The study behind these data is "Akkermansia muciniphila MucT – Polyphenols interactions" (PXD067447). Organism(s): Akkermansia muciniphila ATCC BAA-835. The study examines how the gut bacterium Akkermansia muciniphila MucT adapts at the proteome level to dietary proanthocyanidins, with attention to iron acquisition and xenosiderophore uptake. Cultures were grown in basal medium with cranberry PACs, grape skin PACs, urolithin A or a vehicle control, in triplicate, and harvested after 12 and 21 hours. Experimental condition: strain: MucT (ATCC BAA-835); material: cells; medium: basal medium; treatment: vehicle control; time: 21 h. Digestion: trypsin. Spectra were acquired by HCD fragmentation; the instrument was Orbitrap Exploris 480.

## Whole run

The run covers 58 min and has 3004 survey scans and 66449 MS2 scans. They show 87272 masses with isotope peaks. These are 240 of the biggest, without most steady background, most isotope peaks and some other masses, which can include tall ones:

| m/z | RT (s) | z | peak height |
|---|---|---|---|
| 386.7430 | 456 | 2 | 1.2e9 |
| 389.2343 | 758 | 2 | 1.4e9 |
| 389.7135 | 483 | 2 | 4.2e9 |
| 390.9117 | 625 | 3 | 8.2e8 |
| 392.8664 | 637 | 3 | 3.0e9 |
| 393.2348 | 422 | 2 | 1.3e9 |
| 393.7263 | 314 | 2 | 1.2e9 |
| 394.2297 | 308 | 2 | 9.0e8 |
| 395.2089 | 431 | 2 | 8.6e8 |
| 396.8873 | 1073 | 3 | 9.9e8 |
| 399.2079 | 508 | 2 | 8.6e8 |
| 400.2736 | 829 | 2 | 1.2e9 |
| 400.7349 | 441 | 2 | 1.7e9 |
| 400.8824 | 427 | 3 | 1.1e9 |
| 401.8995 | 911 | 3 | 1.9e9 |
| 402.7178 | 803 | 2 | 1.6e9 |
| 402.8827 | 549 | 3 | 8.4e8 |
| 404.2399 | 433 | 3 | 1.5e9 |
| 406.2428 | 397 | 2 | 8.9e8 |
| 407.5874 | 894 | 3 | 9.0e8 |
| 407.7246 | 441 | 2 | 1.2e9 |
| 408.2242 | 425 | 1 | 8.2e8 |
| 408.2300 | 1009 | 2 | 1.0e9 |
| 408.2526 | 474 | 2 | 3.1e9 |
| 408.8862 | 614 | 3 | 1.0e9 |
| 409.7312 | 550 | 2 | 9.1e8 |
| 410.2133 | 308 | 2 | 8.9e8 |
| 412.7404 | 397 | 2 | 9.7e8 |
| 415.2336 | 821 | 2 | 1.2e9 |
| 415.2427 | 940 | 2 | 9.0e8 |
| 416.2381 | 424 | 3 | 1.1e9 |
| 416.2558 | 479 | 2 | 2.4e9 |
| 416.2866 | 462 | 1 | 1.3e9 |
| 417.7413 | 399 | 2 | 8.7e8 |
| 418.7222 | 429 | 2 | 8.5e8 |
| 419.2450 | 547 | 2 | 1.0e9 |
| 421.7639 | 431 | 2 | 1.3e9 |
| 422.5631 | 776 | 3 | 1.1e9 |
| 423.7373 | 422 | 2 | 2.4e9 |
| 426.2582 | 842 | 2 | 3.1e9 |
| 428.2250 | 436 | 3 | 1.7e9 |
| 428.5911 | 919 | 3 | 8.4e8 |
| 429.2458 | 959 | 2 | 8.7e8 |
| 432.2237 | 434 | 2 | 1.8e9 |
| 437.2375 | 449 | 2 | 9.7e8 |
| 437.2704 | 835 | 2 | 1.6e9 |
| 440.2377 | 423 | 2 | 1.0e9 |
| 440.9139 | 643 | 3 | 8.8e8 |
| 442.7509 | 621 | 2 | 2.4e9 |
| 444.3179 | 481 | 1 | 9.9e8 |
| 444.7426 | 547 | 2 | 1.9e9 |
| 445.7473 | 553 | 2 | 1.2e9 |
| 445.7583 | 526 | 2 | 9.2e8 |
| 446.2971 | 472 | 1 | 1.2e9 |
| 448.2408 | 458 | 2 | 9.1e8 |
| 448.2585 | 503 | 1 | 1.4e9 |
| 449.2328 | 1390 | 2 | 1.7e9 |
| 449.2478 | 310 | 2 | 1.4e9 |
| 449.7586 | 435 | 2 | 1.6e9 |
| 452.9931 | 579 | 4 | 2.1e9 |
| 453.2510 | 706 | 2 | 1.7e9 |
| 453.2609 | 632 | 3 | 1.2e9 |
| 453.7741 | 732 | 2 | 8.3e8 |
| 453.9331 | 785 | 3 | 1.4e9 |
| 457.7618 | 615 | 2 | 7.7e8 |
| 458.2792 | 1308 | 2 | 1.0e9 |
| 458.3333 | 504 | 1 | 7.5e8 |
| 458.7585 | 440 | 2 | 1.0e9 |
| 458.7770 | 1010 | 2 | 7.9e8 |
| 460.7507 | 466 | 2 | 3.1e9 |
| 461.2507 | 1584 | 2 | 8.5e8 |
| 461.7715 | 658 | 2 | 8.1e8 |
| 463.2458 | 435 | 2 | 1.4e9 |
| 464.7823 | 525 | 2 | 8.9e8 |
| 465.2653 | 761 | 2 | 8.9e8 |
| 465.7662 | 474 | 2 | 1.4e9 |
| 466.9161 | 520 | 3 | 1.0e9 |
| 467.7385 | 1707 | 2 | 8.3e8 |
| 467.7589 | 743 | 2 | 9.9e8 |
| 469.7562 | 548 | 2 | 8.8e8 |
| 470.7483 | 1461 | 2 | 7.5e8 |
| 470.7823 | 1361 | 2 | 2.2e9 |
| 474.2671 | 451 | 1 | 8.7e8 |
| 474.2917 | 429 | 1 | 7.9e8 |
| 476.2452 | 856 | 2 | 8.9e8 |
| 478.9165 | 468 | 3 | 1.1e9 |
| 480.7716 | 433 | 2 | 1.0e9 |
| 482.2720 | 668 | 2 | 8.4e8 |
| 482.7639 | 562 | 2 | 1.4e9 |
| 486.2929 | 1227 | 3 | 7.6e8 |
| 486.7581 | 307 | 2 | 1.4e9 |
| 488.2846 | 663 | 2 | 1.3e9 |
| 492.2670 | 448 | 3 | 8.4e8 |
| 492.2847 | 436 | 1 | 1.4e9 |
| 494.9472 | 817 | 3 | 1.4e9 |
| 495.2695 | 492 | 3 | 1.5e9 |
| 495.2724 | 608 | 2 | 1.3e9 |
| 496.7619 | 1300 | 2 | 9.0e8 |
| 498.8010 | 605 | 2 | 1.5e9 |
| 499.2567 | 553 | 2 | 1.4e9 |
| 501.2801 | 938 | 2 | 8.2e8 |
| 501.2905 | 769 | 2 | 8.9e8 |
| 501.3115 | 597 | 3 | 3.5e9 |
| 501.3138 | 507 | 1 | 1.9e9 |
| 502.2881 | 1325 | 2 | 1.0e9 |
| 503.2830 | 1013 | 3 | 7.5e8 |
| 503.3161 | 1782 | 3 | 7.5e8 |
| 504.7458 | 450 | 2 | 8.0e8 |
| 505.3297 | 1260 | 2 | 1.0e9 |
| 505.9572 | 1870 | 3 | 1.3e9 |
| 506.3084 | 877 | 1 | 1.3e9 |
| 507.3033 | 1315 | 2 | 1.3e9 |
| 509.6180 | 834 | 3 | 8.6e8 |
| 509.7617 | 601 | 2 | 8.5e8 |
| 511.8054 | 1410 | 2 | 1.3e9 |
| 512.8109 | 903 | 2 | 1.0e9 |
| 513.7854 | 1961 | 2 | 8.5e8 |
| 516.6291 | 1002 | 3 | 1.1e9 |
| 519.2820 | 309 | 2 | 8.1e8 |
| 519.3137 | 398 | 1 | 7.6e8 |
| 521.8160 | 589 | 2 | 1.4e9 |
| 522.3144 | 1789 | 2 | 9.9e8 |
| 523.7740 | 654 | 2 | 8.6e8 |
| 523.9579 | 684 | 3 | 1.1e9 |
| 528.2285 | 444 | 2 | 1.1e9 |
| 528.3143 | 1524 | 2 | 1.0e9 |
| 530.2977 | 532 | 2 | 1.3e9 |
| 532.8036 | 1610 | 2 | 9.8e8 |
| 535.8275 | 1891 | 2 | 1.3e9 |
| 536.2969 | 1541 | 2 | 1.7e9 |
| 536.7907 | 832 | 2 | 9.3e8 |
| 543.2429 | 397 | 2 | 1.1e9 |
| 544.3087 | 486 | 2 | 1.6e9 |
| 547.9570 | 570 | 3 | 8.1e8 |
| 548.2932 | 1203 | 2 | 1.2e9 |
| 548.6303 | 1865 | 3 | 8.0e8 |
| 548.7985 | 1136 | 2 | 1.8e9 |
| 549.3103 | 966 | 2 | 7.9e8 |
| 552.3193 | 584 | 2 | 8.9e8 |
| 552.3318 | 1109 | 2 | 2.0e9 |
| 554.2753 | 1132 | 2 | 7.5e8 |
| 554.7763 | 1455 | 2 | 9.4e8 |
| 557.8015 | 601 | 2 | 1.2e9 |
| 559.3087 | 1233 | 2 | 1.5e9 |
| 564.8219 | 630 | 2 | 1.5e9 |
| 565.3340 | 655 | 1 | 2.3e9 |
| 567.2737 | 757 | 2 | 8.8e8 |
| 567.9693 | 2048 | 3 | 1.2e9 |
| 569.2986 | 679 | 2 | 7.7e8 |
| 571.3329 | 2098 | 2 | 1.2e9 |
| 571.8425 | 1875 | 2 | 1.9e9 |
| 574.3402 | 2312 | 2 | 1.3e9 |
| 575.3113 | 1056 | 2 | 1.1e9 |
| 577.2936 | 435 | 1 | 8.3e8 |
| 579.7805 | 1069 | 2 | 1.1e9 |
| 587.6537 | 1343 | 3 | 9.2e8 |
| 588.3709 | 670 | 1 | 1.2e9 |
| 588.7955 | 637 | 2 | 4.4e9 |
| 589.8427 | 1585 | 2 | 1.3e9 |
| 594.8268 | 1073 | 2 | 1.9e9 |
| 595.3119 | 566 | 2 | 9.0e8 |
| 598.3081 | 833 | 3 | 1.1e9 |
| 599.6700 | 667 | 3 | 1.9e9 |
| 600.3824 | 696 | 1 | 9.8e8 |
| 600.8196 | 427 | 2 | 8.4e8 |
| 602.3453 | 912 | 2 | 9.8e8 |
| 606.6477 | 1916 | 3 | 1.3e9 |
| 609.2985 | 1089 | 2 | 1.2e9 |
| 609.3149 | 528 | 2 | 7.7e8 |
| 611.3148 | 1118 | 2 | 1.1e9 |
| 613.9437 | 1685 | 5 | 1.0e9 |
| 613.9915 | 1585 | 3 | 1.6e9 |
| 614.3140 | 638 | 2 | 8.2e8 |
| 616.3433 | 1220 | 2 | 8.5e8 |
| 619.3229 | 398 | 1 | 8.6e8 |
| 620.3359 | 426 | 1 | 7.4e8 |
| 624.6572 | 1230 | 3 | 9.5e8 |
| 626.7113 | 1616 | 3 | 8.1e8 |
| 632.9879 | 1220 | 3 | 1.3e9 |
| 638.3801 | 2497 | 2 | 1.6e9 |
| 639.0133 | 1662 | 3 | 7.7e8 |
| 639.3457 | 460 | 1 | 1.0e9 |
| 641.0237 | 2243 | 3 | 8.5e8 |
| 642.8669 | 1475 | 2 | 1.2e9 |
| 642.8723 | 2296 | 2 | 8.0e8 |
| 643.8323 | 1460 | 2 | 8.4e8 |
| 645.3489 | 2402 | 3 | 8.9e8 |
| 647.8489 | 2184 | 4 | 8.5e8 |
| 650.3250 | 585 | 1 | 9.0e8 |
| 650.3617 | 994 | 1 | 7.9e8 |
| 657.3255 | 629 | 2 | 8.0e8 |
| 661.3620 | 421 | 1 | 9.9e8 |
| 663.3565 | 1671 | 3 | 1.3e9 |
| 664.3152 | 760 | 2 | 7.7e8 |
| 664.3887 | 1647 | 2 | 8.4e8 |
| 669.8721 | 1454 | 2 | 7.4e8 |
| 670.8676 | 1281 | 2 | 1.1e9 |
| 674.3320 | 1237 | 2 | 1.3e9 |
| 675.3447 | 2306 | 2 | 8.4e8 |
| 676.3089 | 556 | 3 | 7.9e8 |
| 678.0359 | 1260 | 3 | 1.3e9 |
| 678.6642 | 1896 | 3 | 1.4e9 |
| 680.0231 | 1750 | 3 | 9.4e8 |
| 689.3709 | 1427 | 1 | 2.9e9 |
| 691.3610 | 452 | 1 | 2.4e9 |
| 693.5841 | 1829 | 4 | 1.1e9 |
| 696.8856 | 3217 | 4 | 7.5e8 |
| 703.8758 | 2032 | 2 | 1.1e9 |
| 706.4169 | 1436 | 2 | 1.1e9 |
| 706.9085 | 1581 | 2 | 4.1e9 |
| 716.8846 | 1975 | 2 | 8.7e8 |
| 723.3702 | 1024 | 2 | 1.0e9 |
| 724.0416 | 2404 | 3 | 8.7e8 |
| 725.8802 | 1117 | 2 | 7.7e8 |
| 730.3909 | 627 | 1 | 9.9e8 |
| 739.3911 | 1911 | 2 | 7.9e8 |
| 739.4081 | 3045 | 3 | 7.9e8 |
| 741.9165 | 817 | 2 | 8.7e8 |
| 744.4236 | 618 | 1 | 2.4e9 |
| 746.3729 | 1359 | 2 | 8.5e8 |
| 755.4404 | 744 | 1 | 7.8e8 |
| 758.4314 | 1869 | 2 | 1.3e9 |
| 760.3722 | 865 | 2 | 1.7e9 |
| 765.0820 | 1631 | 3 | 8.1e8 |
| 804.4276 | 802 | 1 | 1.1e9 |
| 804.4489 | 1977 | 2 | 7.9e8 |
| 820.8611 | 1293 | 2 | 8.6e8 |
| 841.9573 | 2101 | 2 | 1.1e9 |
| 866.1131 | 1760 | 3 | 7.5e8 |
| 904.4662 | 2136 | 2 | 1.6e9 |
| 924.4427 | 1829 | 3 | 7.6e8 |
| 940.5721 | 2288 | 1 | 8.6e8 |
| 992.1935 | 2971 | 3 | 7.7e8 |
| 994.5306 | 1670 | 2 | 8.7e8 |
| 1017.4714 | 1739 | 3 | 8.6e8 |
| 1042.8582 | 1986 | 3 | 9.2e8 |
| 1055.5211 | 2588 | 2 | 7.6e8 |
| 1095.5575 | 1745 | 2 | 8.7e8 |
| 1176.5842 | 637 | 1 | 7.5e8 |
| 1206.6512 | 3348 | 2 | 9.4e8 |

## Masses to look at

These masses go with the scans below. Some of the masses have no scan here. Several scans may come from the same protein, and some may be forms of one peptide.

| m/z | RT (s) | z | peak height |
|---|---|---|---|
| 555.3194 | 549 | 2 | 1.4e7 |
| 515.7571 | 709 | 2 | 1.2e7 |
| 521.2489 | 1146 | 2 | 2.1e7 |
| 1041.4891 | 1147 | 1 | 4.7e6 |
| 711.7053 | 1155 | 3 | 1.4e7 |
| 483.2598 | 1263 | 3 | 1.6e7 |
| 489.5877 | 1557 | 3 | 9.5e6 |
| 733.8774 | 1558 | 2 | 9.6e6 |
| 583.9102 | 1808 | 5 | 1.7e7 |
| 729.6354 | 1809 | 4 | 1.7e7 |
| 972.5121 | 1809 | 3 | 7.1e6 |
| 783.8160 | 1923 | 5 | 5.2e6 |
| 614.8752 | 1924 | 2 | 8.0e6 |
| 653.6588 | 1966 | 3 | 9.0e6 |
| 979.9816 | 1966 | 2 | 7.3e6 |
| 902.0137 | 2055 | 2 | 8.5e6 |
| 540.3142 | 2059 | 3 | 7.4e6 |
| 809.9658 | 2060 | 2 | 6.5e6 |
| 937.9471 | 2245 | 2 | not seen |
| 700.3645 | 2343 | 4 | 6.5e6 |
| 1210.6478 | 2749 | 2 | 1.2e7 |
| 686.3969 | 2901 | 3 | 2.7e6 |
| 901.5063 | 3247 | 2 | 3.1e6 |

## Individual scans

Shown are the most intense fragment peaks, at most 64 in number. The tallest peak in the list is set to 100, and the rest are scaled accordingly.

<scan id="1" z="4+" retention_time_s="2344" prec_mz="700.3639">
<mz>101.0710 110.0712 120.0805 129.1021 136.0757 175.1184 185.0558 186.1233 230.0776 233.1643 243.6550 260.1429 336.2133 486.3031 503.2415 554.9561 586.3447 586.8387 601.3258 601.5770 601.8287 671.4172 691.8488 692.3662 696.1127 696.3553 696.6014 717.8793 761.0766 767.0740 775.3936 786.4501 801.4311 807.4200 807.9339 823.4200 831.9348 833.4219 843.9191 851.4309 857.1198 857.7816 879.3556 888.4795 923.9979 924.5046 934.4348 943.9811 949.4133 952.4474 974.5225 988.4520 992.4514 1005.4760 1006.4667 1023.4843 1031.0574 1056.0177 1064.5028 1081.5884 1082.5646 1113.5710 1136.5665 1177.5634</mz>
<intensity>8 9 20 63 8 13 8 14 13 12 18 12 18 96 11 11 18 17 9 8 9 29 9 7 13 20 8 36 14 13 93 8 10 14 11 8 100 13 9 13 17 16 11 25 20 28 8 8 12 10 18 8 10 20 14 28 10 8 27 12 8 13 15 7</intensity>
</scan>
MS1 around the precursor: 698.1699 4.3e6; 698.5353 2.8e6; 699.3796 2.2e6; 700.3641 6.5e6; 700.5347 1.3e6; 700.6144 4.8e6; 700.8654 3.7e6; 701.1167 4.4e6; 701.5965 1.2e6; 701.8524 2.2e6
Labelled peaks:
175.1184	y1
486.3031	y4
243.6550	y4++
671.4172	y6
336.2133	y6++
786.4501	y7
586.8387	y10++
717.8793	y12++
775.3936	y13++
831.9348	y14++
554.9561	y14+++
888.4795	y15++
923.9979	y16++
974.5225	y17++
1031.0574	y18++
1081.5884	y19++
767.0740	y20+++
857.1198	y23+++
230.0776	b2
952.4474	b9
1023.4843	b10
1136.5665	b11
1064.5028	b19++
186.1233	y3-H2O++
823.4200	y14-NH3++
934.4348	b9-H2O
1005.4760	b10-H2O
1006.4667	b10-NH3
503.2415	b10-H2O++
696.1127	prec-NH3++++
110.0712	imm H
120.0805	imm F
924.5046	y16++ iso1
Interpretation: DNGNVHTLTAILDFDRMVDGKPTLR (confidence 0.99)

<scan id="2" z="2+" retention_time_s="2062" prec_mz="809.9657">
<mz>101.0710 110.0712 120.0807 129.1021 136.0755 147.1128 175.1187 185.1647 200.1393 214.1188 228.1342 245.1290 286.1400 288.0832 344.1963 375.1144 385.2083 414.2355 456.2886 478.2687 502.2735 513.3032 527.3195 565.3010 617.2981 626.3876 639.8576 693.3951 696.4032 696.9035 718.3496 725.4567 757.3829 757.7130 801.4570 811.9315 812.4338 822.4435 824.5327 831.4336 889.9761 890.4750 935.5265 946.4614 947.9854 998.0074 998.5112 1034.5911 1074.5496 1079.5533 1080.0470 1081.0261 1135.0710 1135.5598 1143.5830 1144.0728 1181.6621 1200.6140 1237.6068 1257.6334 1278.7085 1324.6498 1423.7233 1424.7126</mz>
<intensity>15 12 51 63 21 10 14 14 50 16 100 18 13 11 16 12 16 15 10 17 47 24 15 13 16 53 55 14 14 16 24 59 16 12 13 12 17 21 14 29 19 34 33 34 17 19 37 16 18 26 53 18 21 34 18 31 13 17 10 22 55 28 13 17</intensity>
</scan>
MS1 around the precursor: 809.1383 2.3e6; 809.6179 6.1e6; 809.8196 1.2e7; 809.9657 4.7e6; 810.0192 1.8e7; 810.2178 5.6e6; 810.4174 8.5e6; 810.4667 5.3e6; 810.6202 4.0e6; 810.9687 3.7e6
Labelled peaks:
147.1128	y1
478.2687	y4
565.3010	y5
693.3951	y6
822.4435	y7
935.5265	y8
1034.5911	y9
1181.6621	y10
1278.7085	y11
639.8576	y11++
696.4032	y12++
228.1342	b2
129.1021	y1-H2O
200.1393	a2
801.4570	prec-NH3++
344.1963	int. PFV
120.0807	imm F
136.0755	imm Y
696.9035	y12++ iso1
Interpretation: LNLPFVIEKSPYAK (confidence 0.99)
Further peaks fit a co-eluting peptide: VLKDAVVVSSGDDFVNIQYTDGVAKVSYKDLTDAQQR, charge 5, m/z 809.62; its peaks: y1 175.1187, y4 502.2735, b5 527.3195, y5 617.2981, b6 626.3876, y6 718.3496, b7 725.4567, b8 824.5327, y7 831.4336, y8 946.4614, y11 1324.6498, y12 1423.7233

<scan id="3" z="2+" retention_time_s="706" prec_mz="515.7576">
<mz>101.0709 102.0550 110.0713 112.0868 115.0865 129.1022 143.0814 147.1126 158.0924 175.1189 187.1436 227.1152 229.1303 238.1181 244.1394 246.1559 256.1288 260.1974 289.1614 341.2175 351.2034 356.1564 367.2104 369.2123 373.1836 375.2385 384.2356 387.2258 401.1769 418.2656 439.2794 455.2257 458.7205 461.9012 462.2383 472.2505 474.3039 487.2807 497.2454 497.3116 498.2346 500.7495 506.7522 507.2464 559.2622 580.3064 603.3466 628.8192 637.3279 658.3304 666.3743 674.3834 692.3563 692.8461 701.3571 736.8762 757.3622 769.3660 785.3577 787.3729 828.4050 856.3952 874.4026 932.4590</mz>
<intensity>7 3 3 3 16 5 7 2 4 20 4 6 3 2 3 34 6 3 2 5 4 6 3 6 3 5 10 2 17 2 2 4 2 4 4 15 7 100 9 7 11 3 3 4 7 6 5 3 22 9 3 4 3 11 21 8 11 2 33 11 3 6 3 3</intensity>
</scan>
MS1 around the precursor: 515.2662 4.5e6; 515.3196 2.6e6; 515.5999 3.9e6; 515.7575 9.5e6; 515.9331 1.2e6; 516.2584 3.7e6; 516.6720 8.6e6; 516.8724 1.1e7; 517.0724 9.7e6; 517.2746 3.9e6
Labelled peaks:
175.1189	y1
246.1559	y2
472.2505	y4
658.3304	y5
787.3729	y6
244.1394	b2
373.1836	b3
559.2622	b4
785.3577	b6
856.3952	b7
158.0924	y1-NH3
229.1303	y2-NH3
455.2257	y4-NH3
769.3660	y6-H2O
227.1152	b2-NH3
356.1564	b3-NH3
757.3622	a6
828.4050	a7
506.7522	prec-H2O++
507.2464	prec-NH3++
102.0550	imm E
112.0868	imm R-NH3
Interpretation: SREWPEAR (confidence 0.99)

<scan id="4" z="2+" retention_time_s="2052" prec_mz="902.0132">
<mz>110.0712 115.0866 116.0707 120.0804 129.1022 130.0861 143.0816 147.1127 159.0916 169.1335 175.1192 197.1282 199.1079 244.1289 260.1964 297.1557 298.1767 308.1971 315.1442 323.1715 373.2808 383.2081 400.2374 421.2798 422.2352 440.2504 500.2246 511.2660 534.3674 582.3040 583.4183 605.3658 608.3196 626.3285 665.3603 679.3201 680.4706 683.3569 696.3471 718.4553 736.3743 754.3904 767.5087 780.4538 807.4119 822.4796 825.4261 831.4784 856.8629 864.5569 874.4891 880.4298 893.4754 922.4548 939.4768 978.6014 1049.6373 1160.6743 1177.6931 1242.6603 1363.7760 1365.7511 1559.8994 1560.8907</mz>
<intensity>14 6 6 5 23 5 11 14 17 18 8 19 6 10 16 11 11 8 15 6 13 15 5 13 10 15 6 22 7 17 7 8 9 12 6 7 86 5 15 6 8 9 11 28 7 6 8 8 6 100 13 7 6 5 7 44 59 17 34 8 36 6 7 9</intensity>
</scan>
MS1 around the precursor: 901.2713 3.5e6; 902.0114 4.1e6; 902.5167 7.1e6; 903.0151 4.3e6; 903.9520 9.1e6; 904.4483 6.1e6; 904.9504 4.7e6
Labelled peaks:
147.1127	y1
260.1964	y2
373.2808	y3
583.4183	y5
680.4706	y6
767.5087	y7
864.5569	y8
978.6014	y9
1049.6373	y10
1177.6931	y11
1363.7760	y12
1559.8994	y14
780.4538	y14++
143.0816	b2
244.1289	b3
440.2504	b5
626.3285	b6
754.3904	b7
825.4261	b8
939.4768	b9
129.1022	y1-H2O
130.0861	y1-NH3
1160.6743	y11-NH3
323.1715	b4-H2O
422.2352	b5-H2O
608.3196	b6-H2O
736.3743	b7-H2O
807.4119	b8-H2O
115.0866	a2
169.1335	int. PV-CO
197.1282	int. PV
199.1079	int. TP
298.1767	int. TPV
308.1971	int. PPI
315.1442	int. WQ
383.2081	int. PVW
421.2798	int. PPII
500.2246	int. WQAN
511.2660	int. PVWQ
534.3674	int. PPIIL
582.3040	int. PVWQA
605.3658	int. PSPPII
696.3471	int. PVWQAN
159.0916	imm W
1560.8907	y14 iso1
Interpretation: AATPVWQANPSPPIILK (confidence 0.99)

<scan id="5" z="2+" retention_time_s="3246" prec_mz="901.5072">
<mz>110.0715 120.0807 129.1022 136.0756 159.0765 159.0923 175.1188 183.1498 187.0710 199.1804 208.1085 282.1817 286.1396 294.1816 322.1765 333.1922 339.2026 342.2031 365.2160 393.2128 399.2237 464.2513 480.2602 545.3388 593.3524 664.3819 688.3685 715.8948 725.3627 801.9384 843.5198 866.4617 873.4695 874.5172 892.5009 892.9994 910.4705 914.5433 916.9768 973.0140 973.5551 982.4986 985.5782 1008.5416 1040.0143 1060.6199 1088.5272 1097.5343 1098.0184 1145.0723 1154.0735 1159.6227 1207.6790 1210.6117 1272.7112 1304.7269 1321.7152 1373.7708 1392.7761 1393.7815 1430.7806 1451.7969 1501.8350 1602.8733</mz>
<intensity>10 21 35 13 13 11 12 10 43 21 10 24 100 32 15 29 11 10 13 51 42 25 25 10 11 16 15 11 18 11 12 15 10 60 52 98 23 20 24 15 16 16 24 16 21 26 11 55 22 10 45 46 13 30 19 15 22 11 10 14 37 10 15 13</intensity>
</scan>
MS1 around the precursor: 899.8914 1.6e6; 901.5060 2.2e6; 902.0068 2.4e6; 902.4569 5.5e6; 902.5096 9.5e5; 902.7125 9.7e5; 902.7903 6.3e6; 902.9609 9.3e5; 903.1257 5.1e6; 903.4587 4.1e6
Labelled peaks:
333.1922	y2
480.2602	y3
664.3819	y5
874.5172	y7
1060.6199	y9
1207.6790	y10
1392.7761	y12
339.2026	b3
129.1022	y1-H2O
688.3685	y12-NH3++
208.1085	b2-H2O
322.1765	b3-NH3
393.2128	b4-NH3
464.2513	b5-NH3
725.3627	b7-NH3
910.4705	b9-H2O
1304.7269	b13-H2O
1451.7969	b14-H2O
892.5009	prec-H2O++
282.1817	int. PLA
120.0807	imm F
159.0923	imm W
892.9994	prec-H2O++ iso1
1393.7815	y12 iso1
Interpretation: QPLAANFSVPIALFWK (confidence 0.99)

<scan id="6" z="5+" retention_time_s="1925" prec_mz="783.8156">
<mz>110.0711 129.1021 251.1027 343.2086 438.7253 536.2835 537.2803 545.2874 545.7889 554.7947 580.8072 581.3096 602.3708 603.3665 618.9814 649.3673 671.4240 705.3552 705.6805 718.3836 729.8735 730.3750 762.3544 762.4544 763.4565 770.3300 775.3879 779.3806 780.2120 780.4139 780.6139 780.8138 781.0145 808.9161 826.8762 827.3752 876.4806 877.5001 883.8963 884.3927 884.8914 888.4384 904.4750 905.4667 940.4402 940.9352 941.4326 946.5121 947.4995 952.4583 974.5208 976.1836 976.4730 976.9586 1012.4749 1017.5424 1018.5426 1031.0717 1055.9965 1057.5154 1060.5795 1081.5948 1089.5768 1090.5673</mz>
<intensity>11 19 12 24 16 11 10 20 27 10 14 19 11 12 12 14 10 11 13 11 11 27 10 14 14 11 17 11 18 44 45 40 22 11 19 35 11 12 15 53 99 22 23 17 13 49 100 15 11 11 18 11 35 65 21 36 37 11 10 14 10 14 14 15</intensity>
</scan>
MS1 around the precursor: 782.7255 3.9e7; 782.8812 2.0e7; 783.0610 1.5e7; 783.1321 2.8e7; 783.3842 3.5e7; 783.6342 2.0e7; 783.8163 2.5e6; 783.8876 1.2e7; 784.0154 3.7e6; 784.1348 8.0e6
Compared with scan 1, the neutral mass is about 1116.62 Da heavier. The peaks in common include that scan's y6, y13++, y17++, y18++ and y19++.
Labelled peaks:
671.4240	y6
775.3879	y13++
974.5208	y17++
1031.0717	y18++
1081.5948	y19++
976.1836	y26+++
438.7253	b9++
808.9161	b16++
618.9814	b18+++
780.2120	prec-H2O^5
780.4139	prec-NH3^5
110.0711	imm H
780.6139	prec-NH3^5 iso1
780.8138	prec-NH3^5 iso2
781.0145	prec-NH3^5 iso3
Interpretation: GGSRPHANVLKDNGNVHTLTAILDFDRMVDGKPTLR (confidence 0.60)

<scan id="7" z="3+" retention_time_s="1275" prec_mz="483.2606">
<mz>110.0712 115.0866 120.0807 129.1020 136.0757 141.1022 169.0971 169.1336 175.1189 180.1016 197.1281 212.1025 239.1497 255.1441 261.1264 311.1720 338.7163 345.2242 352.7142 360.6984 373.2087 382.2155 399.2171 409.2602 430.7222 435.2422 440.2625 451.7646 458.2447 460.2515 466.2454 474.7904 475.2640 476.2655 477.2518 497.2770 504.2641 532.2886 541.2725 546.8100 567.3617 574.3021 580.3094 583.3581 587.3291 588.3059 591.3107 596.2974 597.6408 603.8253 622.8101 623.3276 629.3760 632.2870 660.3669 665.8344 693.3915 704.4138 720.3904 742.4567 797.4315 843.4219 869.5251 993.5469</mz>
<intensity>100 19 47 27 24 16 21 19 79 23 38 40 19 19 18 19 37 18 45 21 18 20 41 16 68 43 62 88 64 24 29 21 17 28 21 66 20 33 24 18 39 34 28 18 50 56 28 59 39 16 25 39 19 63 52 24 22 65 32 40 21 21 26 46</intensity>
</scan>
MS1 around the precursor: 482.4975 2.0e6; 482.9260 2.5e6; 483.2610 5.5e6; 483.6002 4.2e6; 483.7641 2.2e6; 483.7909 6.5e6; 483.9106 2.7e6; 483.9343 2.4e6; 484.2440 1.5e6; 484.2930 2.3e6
Labelled peaks:
175.1189	y1
460.2515	y4
660.3669	y6
797.4315	y7
399.2171	y7++
993.5469	y9
497.2770	y9++
546.8100	y10++
435.2422	y12+++
477.2518	prec-H2O+++
311.1720	int. PNV
110.0712	imm H
Interpretation: GSPNVPVHSIIGDR (confidence 0.99)

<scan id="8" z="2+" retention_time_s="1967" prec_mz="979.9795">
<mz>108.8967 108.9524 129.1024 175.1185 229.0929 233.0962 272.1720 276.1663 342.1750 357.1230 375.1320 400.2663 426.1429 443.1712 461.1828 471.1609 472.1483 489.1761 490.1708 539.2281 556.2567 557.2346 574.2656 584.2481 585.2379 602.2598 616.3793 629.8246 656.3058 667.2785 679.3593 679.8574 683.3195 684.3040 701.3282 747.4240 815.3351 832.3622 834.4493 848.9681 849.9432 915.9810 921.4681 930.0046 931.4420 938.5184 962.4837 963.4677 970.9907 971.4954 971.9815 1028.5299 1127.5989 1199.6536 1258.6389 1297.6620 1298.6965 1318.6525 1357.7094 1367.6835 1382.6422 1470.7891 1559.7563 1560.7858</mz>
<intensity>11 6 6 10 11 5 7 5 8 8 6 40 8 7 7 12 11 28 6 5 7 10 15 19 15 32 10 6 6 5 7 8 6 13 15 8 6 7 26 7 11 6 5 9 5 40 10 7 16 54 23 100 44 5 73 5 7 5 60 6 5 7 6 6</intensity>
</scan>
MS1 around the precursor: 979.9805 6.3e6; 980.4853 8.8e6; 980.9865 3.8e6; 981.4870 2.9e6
Labelled peaks:
175.1185	y1
276.1663	y2
616.3793	y6
747.4240	y7
834.4493	y8
1028.5299	y10
1127.5989	y11
1258.6389	y12
629.8246	y12++
1357.7094	y13
679.3593	y13++
1470.7891	y14
849.9432	y16++
375.1320	b3
489.1761	b4
602.2598	b5
701.3282	b6
832.3622	b7
931.4420	b8
357.1230	b3-H2O
471.1609	b4-H2O
472.1483	b4-NH3
584.2481	b5-H2O
585.2379	b5-NH3
683.3195	b6-H2O
684.3040	b6-NH3
815.3351	b7-NH3
233.0962	a2
461.1828	a4
574.2656	a5
229.0929	int. NN
342.1750	int. NNI
679.8574	y13++ iso1
Interpretation: EMNNIVMVGHSMGGLITR (confidence 0.90)

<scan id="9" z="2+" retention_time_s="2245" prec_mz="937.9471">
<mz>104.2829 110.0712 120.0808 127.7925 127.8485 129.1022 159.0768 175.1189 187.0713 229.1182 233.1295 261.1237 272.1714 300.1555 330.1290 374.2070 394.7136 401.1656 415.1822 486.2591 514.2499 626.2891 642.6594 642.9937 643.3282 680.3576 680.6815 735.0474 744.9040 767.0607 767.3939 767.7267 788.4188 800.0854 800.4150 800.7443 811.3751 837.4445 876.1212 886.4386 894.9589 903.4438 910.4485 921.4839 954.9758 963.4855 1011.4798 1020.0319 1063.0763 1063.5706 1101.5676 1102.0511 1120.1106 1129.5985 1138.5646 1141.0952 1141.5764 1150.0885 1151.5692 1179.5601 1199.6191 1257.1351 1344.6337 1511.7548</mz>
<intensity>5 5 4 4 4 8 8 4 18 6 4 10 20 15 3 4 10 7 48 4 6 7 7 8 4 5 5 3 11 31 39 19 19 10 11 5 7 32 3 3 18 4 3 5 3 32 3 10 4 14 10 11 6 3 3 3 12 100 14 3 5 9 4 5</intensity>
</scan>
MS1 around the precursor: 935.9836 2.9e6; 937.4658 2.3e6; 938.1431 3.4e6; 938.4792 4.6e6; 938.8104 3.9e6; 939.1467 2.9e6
Labelled peaks: no ion series assigned
Interpretation: no reliable match

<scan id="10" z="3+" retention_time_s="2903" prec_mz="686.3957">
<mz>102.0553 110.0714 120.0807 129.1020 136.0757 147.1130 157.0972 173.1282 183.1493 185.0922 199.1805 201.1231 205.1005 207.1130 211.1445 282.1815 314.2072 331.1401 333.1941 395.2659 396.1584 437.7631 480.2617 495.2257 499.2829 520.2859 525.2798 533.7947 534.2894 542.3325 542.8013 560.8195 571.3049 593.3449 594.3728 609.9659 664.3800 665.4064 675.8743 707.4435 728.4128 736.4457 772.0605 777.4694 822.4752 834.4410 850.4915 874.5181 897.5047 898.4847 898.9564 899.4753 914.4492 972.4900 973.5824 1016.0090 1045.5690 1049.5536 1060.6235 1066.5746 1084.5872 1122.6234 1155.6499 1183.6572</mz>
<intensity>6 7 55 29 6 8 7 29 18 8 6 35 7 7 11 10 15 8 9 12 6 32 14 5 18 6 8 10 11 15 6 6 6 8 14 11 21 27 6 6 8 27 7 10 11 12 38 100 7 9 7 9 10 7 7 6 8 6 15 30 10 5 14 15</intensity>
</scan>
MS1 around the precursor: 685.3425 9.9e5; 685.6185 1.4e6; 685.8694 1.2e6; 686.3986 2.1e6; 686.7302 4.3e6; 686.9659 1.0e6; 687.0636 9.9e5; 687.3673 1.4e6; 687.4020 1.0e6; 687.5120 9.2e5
Compared with scan 5, this peptide measures about 255.17 Da heavier. Shared peaks include that scan's y2, y3, y5, y7 and y9. Shifted by that mass: that scan's b3 to 594.3728 (b5 here).
Labelled peaks:
147.1130	y1
333.1941	y2
480.2617	y3
593.3449	y4
664.3800	y5
777.4694	y6
874.5181	y7
437.7631	y7++
973.5824	y8
1060.6235	y9
594.3728	b5
665.4064	b6
736.4457	b7
850.4915	b8
499.2829	b9++
1084.5872	b10
542.8013	b10++
1183.6572	b11
129.1020	y1-H2O
120.0807	b2-NH3++
1066.5746	b10-H2O
533.7947	b10-H2O++
534.2894	b10-NH3++
183.1493	int. PL-CO
211.1445	int. PL
282.1815	int. PLA
395.2659	int. PIAL
542.3325	int. PIALF
728.4128	int. PIALFW
Interpretation: VRQPLAANFSVPIALFWK (confidence 0.99)

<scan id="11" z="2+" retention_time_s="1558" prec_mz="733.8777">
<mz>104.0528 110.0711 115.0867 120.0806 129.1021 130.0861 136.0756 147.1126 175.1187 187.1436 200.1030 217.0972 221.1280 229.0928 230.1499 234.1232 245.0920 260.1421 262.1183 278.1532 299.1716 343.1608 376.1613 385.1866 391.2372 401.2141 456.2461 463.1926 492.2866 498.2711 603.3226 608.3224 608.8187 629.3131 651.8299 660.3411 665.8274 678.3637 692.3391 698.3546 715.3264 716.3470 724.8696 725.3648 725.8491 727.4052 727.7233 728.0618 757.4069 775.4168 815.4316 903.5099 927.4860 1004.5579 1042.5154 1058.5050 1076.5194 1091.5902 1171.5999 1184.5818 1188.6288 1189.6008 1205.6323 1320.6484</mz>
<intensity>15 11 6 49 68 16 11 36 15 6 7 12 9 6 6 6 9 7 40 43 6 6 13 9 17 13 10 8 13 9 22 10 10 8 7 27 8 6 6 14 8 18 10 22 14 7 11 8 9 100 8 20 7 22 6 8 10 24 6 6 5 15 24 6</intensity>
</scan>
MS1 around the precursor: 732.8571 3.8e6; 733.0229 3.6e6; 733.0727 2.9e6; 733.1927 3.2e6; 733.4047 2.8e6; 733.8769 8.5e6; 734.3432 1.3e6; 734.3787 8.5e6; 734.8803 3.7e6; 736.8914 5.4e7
Labelled peaks:
147.1126	y1
278.1532	y2
391.2372	y3
492.2866	y4
678.3637	y5
775.4168	y6
903.5099	y7
1004.5579	y8
1091.5902	y9
1205.6323	y10
603.3226	y10++
660.3411	y11++
262.1183	b2
376.1613	b3
463.1926	b4
692.3391	b6
1076.5194	b9
1189.6008	b10
1320.6484	b11
129.1021	y1-H2O
130.0861	y1-NH3
260.1421	y2-H2O
757.4069	y6-H2O
245.0920	b2-NH3
1058.5050	b9-H2O
234.1232	a2
724.8696	prec-H2O++
725.3648	prec-NH3++
229.0928	int. NN
230.1499	int. TK
385.1866	int. PWT
498.2711	int. PWTL
629.3131	int. PWTLM
104.0528	imm M
120.0806	imm F
Interpretation: FNNSTKPWTLMK (confidence 0.99)

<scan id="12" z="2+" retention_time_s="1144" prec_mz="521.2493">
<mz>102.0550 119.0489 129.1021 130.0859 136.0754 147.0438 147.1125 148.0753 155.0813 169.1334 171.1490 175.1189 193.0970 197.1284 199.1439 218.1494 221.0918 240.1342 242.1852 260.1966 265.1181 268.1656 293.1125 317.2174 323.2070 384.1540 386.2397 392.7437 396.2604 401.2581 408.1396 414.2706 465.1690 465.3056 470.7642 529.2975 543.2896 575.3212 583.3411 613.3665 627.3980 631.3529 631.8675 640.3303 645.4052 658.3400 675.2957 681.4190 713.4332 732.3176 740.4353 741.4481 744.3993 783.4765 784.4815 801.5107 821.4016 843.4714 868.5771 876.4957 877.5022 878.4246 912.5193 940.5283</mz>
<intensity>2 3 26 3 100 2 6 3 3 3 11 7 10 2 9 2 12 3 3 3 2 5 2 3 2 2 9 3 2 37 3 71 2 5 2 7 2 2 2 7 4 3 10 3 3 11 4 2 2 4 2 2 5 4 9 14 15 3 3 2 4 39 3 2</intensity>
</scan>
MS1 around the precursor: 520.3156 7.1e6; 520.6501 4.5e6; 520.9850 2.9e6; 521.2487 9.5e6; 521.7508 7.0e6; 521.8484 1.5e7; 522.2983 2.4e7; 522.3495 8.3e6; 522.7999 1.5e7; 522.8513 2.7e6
Labelled peaks:
147.1125	y1
260.1966	y2
317.2174	y3
414.2706	y4
529.2975	y5
658.3400	y6
821.4016	y7
878.4246	y8
221.0918	b2
384.1540	b3
129.1021	y1-H2O
130.0859	y1-NH3
242.1852	y2-H2O
396.2604	y4-H2O
640.3303	y6-H2O
193.0970	a2
155.0813	int. PG
265.1181	int. YE-CO
268.1656	int. PGL
293.1125	int. YE
408.1396	int. YED
102.0550	imm E
136.0754	imm Y
Interpretation: YGYEDPGLK (confidence 0.99)

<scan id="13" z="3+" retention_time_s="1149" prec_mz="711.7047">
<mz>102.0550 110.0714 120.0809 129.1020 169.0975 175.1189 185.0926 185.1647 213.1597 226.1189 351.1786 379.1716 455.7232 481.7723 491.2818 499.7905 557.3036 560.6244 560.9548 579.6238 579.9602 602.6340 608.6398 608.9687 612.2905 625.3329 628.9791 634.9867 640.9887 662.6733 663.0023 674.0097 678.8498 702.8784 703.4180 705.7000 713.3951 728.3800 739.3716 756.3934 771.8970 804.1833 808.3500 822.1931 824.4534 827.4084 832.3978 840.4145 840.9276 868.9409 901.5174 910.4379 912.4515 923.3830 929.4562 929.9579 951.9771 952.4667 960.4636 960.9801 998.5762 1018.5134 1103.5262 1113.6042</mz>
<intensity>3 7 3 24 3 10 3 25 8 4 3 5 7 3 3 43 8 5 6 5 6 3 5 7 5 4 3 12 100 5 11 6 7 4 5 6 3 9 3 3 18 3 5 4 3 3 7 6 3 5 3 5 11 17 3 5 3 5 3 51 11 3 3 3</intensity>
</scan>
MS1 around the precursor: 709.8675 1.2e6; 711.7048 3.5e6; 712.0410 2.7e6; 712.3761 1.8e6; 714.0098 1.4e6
Labelled peaks:
175.1189	y1
901.5174	y8
998.5762	y9
499.7905	y9++
1113.6042	y10
557.3036	y10++
678.8498	y12++
728.3800	y13++
771.8970	y14++
868.9409	y16++
912.4515	y17++
608.6398	y17+++
960.9801	y18++
640.9887	y18+++
674.0097	y19+++
213.1597	b2
491.2818	y9-NH3++
951.9771	y18-H2O++
952.4667	y18-NH3++
185.1647	a2
705.7000	prec-H2O+++
169.0975	int. PA
185.0926	int. PS
379.1716	int. PSGH
102.0550	imm E
110.0714	imm H
608.9687	y17+++ iso1
Interpretation: IVPSGHSVQDDPASAVELRR (confidence 0.99)

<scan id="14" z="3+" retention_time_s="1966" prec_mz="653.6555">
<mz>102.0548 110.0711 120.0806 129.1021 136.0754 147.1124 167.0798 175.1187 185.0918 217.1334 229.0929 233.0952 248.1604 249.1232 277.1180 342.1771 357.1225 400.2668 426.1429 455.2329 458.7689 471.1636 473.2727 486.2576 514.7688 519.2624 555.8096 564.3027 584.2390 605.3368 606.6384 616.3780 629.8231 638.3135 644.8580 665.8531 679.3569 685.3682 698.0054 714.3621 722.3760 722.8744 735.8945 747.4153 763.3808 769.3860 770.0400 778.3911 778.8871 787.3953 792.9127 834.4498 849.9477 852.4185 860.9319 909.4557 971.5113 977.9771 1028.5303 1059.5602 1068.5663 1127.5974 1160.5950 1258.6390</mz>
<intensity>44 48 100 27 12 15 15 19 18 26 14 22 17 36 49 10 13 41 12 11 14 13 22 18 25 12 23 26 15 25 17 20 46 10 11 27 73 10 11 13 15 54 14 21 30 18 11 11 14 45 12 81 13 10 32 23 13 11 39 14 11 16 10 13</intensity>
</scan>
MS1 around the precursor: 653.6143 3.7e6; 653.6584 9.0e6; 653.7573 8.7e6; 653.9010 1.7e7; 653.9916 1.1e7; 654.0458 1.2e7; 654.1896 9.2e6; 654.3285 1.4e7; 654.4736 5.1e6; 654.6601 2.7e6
Same neutral mass as scan 8, in a different charge state and at about the same time. Shared peaks include that scan's y7, y8, y10, y11, y12, y12++, y13++ and y16++.
Labelled peaks:
175.1187	y1
616.3780	y6
747.4153	y7
834.4498	y8
971.5113	y9
486.2576	y9++
1028.5303	y10
514.7688	y10++
1127.5974	y11
564.3027	y11++
1258.6390	y12
629.8231	y12++
679.3569	y13++
735.8945	y14++
849.9477	y16++
357.1225	b3-H2O
471.1636	b4-H2O
102.0548	a1
233.0952	a2
342.1771	int. NNI
110.0711	imm H
Interpretation: EMNNIVMVGHSMGGLITR (confidence 0.90)

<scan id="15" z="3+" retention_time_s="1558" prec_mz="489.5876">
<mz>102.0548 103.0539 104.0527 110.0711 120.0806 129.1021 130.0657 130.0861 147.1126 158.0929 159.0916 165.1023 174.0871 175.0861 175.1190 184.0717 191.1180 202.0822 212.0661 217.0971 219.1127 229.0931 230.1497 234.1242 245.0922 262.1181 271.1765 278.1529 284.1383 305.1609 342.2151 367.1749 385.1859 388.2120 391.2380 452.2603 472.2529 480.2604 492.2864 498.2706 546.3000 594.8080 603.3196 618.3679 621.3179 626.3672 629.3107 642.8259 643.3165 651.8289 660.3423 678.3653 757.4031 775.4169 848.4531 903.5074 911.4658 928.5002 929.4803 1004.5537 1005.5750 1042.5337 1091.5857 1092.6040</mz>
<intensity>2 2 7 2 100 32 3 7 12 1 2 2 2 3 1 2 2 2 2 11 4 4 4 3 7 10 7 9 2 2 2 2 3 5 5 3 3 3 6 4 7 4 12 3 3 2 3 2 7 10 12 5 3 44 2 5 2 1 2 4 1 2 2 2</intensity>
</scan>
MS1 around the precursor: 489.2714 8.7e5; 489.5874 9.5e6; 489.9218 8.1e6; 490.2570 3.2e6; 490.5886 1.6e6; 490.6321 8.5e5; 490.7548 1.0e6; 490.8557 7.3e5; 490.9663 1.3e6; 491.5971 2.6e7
Same neutral mass as scan 11, at another charge and at about the same time. Shared peaks include scan 11's y4, y5, y6, y7, y8, y9, y10++ and y11++.
Labelled peaks:
147.1126	y1
278.1529	y2
391.2380	y3
492.2864	y4
678.3653	y5
775.4169	y6
388.2120	y6++
903.5074	y7
452.2603	y7++
1004.5537	y8
1091.5857	y9
546.3000	y9++
603.3196	y10++
660.3423	y11++
262.1181	b2
129.1021	y1-H2O
130.0861	y1-NH3
757.4031	y6-H2O
594.8080	y10-NH3++
245.0922	b2-NH3
234.1242	a2
174.0871	int. NS-CO
184.0717	int. NS-H2O
202.0822	int. NS
229.0931	int. NN
230.1497	int. TK
284.1383	int. PW
367.1749	int. PWT-H2O
385.1859	int. PWT
498.2706	int. PWTL
629.3107	int. PWTLM
104.0527	imm M
120.0806	imm F
159.0916	imm W
Interpretation: FNNSTKPWTLMK (confidence 0.99)

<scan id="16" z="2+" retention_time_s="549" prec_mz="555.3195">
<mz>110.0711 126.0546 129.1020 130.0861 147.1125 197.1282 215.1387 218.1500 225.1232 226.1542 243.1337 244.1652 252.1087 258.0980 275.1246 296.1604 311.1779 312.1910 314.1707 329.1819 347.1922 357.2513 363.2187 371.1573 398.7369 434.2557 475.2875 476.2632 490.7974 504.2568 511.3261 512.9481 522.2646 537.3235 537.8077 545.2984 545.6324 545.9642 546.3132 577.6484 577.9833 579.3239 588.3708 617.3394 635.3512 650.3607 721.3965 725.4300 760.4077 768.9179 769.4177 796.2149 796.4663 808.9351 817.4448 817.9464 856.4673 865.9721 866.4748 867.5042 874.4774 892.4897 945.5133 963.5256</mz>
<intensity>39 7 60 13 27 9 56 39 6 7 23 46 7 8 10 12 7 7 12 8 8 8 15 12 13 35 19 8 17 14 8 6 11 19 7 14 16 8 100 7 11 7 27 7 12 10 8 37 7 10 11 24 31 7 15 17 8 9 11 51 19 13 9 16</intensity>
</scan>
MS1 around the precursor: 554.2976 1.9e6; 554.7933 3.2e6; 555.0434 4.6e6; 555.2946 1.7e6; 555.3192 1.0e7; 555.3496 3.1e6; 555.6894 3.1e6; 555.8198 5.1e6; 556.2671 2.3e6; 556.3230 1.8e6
Labelled peaks:
147.1125	y1
218.1500	y2
347.1922	y3
475.2875	y4
588.3708	y5
725.4300	y6
363.2187	y6++
796.4663	y7
398.7369	y7++
867.5042	y8
434.2557	y8++
490.7974	y9++
243.1337	b2
314.1707	b3
522.2646	b5
635.3512	b6
892.4897	b8
963.5256	b9
129.1020	y1-H2O
130.0861	y1-NH3
329.1819	y3-H2O
225.1232	b2-H2O
296.1604	b3-H2O
504.2568	b5-H2O
617.3394	b6-H2O
874.4774	b8-H2O
945.5133	b9-H2O
215.1387	a2
546.3132	prec-H2O++
110.0711	imm H
Interpretation: ELAAHLKEAK (confidence 0.99)

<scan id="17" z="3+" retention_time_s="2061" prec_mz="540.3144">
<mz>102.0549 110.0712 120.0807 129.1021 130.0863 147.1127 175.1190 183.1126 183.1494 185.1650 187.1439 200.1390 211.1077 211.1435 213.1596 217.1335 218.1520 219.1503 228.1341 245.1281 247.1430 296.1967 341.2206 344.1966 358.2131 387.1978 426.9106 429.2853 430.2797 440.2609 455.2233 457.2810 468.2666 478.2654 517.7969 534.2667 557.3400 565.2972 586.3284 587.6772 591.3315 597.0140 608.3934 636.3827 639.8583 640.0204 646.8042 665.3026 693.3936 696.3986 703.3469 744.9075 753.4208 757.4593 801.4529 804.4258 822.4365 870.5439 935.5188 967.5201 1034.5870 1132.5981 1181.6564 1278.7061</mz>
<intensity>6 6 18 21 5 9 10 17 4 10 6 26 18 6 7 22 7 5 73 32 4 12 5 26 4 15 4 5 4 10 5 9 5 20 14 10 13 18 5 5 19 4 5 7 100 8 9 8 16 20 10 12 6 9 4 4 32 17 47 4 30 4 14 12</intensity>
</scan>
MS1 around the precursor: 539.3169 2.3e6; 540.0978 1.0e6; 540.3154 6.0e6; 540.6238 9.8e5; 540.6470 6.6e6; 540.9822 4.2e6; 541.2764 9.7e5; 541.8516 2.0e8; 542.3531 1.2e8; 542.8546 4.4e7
Same neutral mass as scan 2, at another charge and at about the same time. Shared peaks include scan 2's y6, y7, y8, y9, y10, y11, y11++ and y12++.
Labelled peaks:
147.1127	y1
218.1520	y2
478.2654	y4
565.2972	y5
693.3936	y6
822.4365	y7
935.5188	y8
468.2666	y8++
1034.5870	y9
517.7969	y9++
1181.6564	y10
591.3315	y10++
1278.7061	y11
639.8583	y11++
426.9106	y11+++
696.3986	y12++
753.4208	y13++
228.1341	b2
341.2206	b3
129.1021	y1-H2O
130.0863	y1-NH3
804.4258	y7-H2O
744.9075	y13-NH3++
211.1077	b2-NH3
200.1390	a2
183.1494	int. LP-CO
185.1650	int. VI-CO
211.1435	int. LP
213.1596	int. VI
217.1335	int. PF-CO
219.1503	int. FV-CO
245.1281	int. PF
247.1430	int. FV
344.1966	int. PFV
358.2131	int. LPF
457.2810	int. LPFV
102.0549	imm E
120.0807	imm F
Interpretation: LNLPFVIEKSPYAK (confidence 0.99)

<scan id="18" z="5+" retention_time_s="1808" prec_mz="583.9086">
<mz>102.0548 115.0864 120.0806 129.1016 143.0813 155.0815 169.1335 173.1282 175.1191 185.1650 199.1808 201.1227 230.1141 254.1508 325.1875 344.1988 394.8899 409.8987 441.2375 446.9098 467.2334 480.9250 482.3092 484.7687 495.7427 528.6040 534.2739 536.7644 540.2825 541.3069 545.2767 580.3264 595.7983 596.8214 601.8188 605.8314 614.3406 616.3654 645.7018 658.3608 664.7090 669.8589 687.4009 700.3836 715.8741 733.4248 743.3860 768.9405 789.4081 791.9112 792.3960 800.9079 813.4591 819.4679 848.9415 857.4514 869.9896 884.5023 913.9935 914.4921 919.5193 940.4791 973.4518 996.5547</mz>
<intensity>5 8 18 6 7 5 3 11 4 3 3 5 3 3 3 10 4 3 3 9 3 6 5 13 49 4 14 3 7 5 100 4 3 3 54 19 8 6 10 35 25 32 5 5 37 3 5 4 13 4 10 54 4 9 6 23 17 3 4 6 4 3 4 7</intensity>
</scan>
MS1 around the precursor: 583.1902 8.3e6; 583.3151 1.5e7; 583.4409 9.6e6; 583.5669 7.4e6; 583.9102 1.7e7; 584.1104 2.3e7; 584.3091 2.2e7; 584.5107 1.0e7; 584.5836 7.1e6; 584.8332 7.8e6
Labelled peaks:
175.1191	y1
344.1988	y5++
467.2334	y7++
495.7427	y8++
545.2767	y9++
601.8188	y10++
658.3608	y11++
715.8741	y12++
789.4081	y13++
484.7687	b8++
541.3069	b9++
605.8314	b10++
669.8589	b11++
446.9098	b11+++
800.9079	b13++
534.2739	b13+++
857.4514	b14++
913.9935	b15++
973.4518	y8-NH3
536.7644	y9-NH3++
596.8214	b10-H2O++
792.3960	b13-NH3++
848.9415	b14-NH3++
102.0548	imm E
120.0806	imm F
914.4921	b15++ iso1
Interpretation: SRPVRKEDLEQFDLIVGMDRENLR (confidence 0.99)

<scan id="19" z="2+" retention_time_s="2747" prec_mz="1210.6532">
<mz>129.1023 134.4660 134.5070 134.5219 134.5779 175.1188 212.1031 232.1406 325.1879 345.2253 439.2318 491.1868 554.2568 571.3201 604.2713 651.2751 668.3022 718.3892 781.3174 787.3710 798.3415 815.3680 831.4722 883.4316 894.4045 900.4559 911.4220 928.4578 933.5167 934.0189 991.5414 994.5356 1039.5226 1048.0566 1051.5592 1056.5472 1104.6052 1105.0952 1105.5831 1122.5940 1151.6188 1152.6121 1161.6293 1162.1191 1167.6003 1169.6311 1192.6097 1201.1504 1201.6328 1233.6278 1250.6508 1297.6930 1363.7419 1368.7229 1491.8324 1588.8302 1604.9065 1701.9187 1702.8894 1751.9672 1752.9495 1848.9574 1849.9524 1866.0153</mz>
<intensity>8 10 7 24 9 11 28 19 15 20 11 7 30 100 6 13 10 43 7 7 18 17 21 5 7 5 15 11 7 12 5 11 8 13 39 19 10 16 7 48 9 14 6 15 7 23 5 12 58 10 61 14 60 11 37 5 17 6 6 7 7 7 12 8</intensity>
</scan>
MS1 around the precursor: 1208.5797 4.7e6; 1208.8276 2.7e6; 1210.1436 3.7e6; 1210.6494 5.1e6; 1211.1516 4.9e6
Labelled peaks: no ion series assigned
Interpretation: unknown
Part of the spectrum fits: PNINDNFLKLQAGYLFPEIGR, charge 2, m/z 1210.14; its peaks: y1 175.1188, b2 212.1031, y2 232.1406, b3 325.1879, y3 345.2253, b4 439.2318, b5 554.2568, y5 571.3201, b6 668.3022, y6 718.3892, b7 815.3680, y7 831.4722, b8 928.4578, y8 994.5356, y9 1051.5592, b9 1056.5472, y10 1122.5940, b10 1169.6311, y11 1250.6508, b11 1297.6930, y12 1363.7419, b12 1368.7229, y13 1491.8324, y14 1604.9065, b16 1848.9574, y16 1866.0153

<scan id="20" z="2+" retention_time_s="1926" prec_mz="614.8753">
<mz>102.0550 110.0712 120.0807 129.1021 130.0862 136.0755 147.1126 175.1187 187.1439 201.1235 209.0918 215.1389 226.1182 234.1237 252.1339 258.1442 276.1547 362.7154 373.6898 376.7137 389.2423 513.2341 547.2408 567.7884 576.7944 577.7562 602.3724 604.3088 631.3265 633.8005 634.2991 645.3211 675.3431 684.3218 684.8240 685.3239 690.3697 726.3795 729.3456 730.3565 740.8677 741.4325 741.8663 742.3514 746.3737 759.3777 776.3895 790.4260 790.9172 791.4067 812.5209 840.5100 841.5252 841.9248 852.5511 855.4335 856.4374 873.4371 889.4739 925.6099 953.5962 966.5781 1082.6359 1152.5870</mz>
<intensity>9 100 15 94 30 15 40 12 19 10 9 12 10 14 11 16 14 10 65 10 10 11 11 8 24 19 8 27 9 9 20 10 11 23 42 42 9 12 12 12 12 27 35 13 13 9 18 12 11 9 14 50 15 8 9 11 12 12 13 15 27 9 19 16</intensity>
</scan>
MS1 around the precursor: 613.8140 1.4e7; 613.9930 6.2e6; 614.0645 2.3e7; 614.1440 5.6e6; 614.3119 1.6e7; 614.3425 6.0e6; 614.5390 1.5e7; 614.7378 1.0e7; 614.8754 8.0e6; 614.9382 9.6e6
Labelled peaks:
147.1126	y1
276.1547	y2
389.2423	y3
741.4325	b6
840.5100	b7
953.5962	b8
1082.6359	b9
129.1021	y1-H2O
130.0862	y1-NH3
258.1442	y2-H2O
362.7154	b6-NH3++
102.0550	imm E
120.0807	imm F
Interpretation: RLNLPFVIEK (confidence 0.90)

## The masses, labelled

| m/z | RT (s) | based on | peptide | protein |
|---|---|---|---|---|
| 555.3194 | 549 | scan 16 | ELAAHLKEAK | Alpha/beta hydrolase (B2UM89) |
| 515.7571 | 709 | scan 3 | SREWPEAR | Alpha/beta hydrolase (B2UM89) |
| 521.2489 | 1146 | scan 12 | YGYEDPGLK | Protein tyrosine phosphatase (B2UQ37) |
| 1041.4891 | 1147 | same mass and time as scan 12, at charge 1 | YGYEDPGLK | Protein tyrosine phosphatase (B2UQ37) |
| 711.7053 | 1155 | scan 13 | IVPSGHSVQDDPASAVELRR | Alpha/beta hydrolase (B2UM89) |
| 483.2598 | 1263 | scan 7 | GSPNVPVHSIIGDR | Alpha/beta hydrolase (B2UM89) |
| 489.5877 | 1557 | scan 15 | FNNSTKPWTLMK | Alpha/beta hydrolase (B2UM89) |
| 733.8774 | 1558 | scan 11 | FNNSTKPWTLMK | Alpha/beta hydrolase (B2UM89) |
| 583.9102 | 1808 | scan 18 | SRPVRKEDLEQFDLIVGMDRENLR | Protein tyrosine phosphatase (B2UQ37) |
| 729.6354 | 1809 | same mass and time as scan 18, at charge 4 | SRPVRKEDLEQFDLIVGMDRENLR | Protein tyrosine phosphatase (B2UQ37) |
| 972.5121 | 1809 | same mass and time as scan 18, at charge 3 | SRPVRKEDLEQFDLIVGMDRENLR | Protein tyrosine phosphatase (B2UQ37) |
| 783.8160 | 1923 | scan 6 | GGSRPHANVLKDNGNVHTLTAILDFDRMVDGKPTLR (uncertain) | Alpha/beta hydrolase (B2UM89), if the peptide is right |
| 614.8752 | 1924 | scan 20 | RLNLPFVIEK | Alpha/beta hydrolase (B2UM89) |
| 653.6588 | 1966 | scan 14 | EMNNIVMVGHSMGGLITR | Alpha/beta hydrolase (B2UM89) |
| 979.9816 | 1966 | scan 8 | EMNNIVMVGHSMGGLITR | Alpha/beta hydrolase (B2UM89) |
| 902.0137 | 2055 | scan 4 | AATPVWQANPSPPIILK | Alpha/beta hydrolase (B2UM89) |
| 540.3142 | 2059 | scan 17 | LNLPFVIEKSPYAK | Alpha/beta hydrolase (B2UM89) |
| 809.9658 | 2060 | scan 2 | LNLPFVIEKSPYAK | Alpha/beta hydrolase (B2UM89) |
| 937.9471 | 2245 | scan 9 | unknown | - |
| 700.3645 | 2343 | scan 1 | DNGNVHTLTAILDFDRMVDGKPTLR | Alpha/beta hydrolase (B2UM89) |
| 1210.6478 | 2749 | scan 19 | unknown | - |
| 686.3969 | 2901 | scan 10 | VRQPLAANFSVPIALFWK | Alpha/beta hydrolase (B2UM89) |
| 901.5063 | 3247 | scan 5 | QPLAANFSVPIALFWK | Alpha/beta hydrolase (B2UM89) |

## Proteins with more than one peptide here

- Scans 1, 2, 3, 4, 5, 7, 8, 10, 11, 13, 14, 15, 16, 17 and 20: 12 peptides of Alpha/beta hydrolase (Amuc_0194, B2UM89). These scans cover residues 54-61, 70-79, 89-103, 156-180, 197-214, 320-349, 477-490, 518-537 and 559-575 of its 577 residues. Scan 6 may belong here too.
- Scans 12 and 18: 2 peptides of Protein tyrosine phosphatase (Amuc_0736, B2UQ37). These scans cover residues 67-99 of its 164 residues.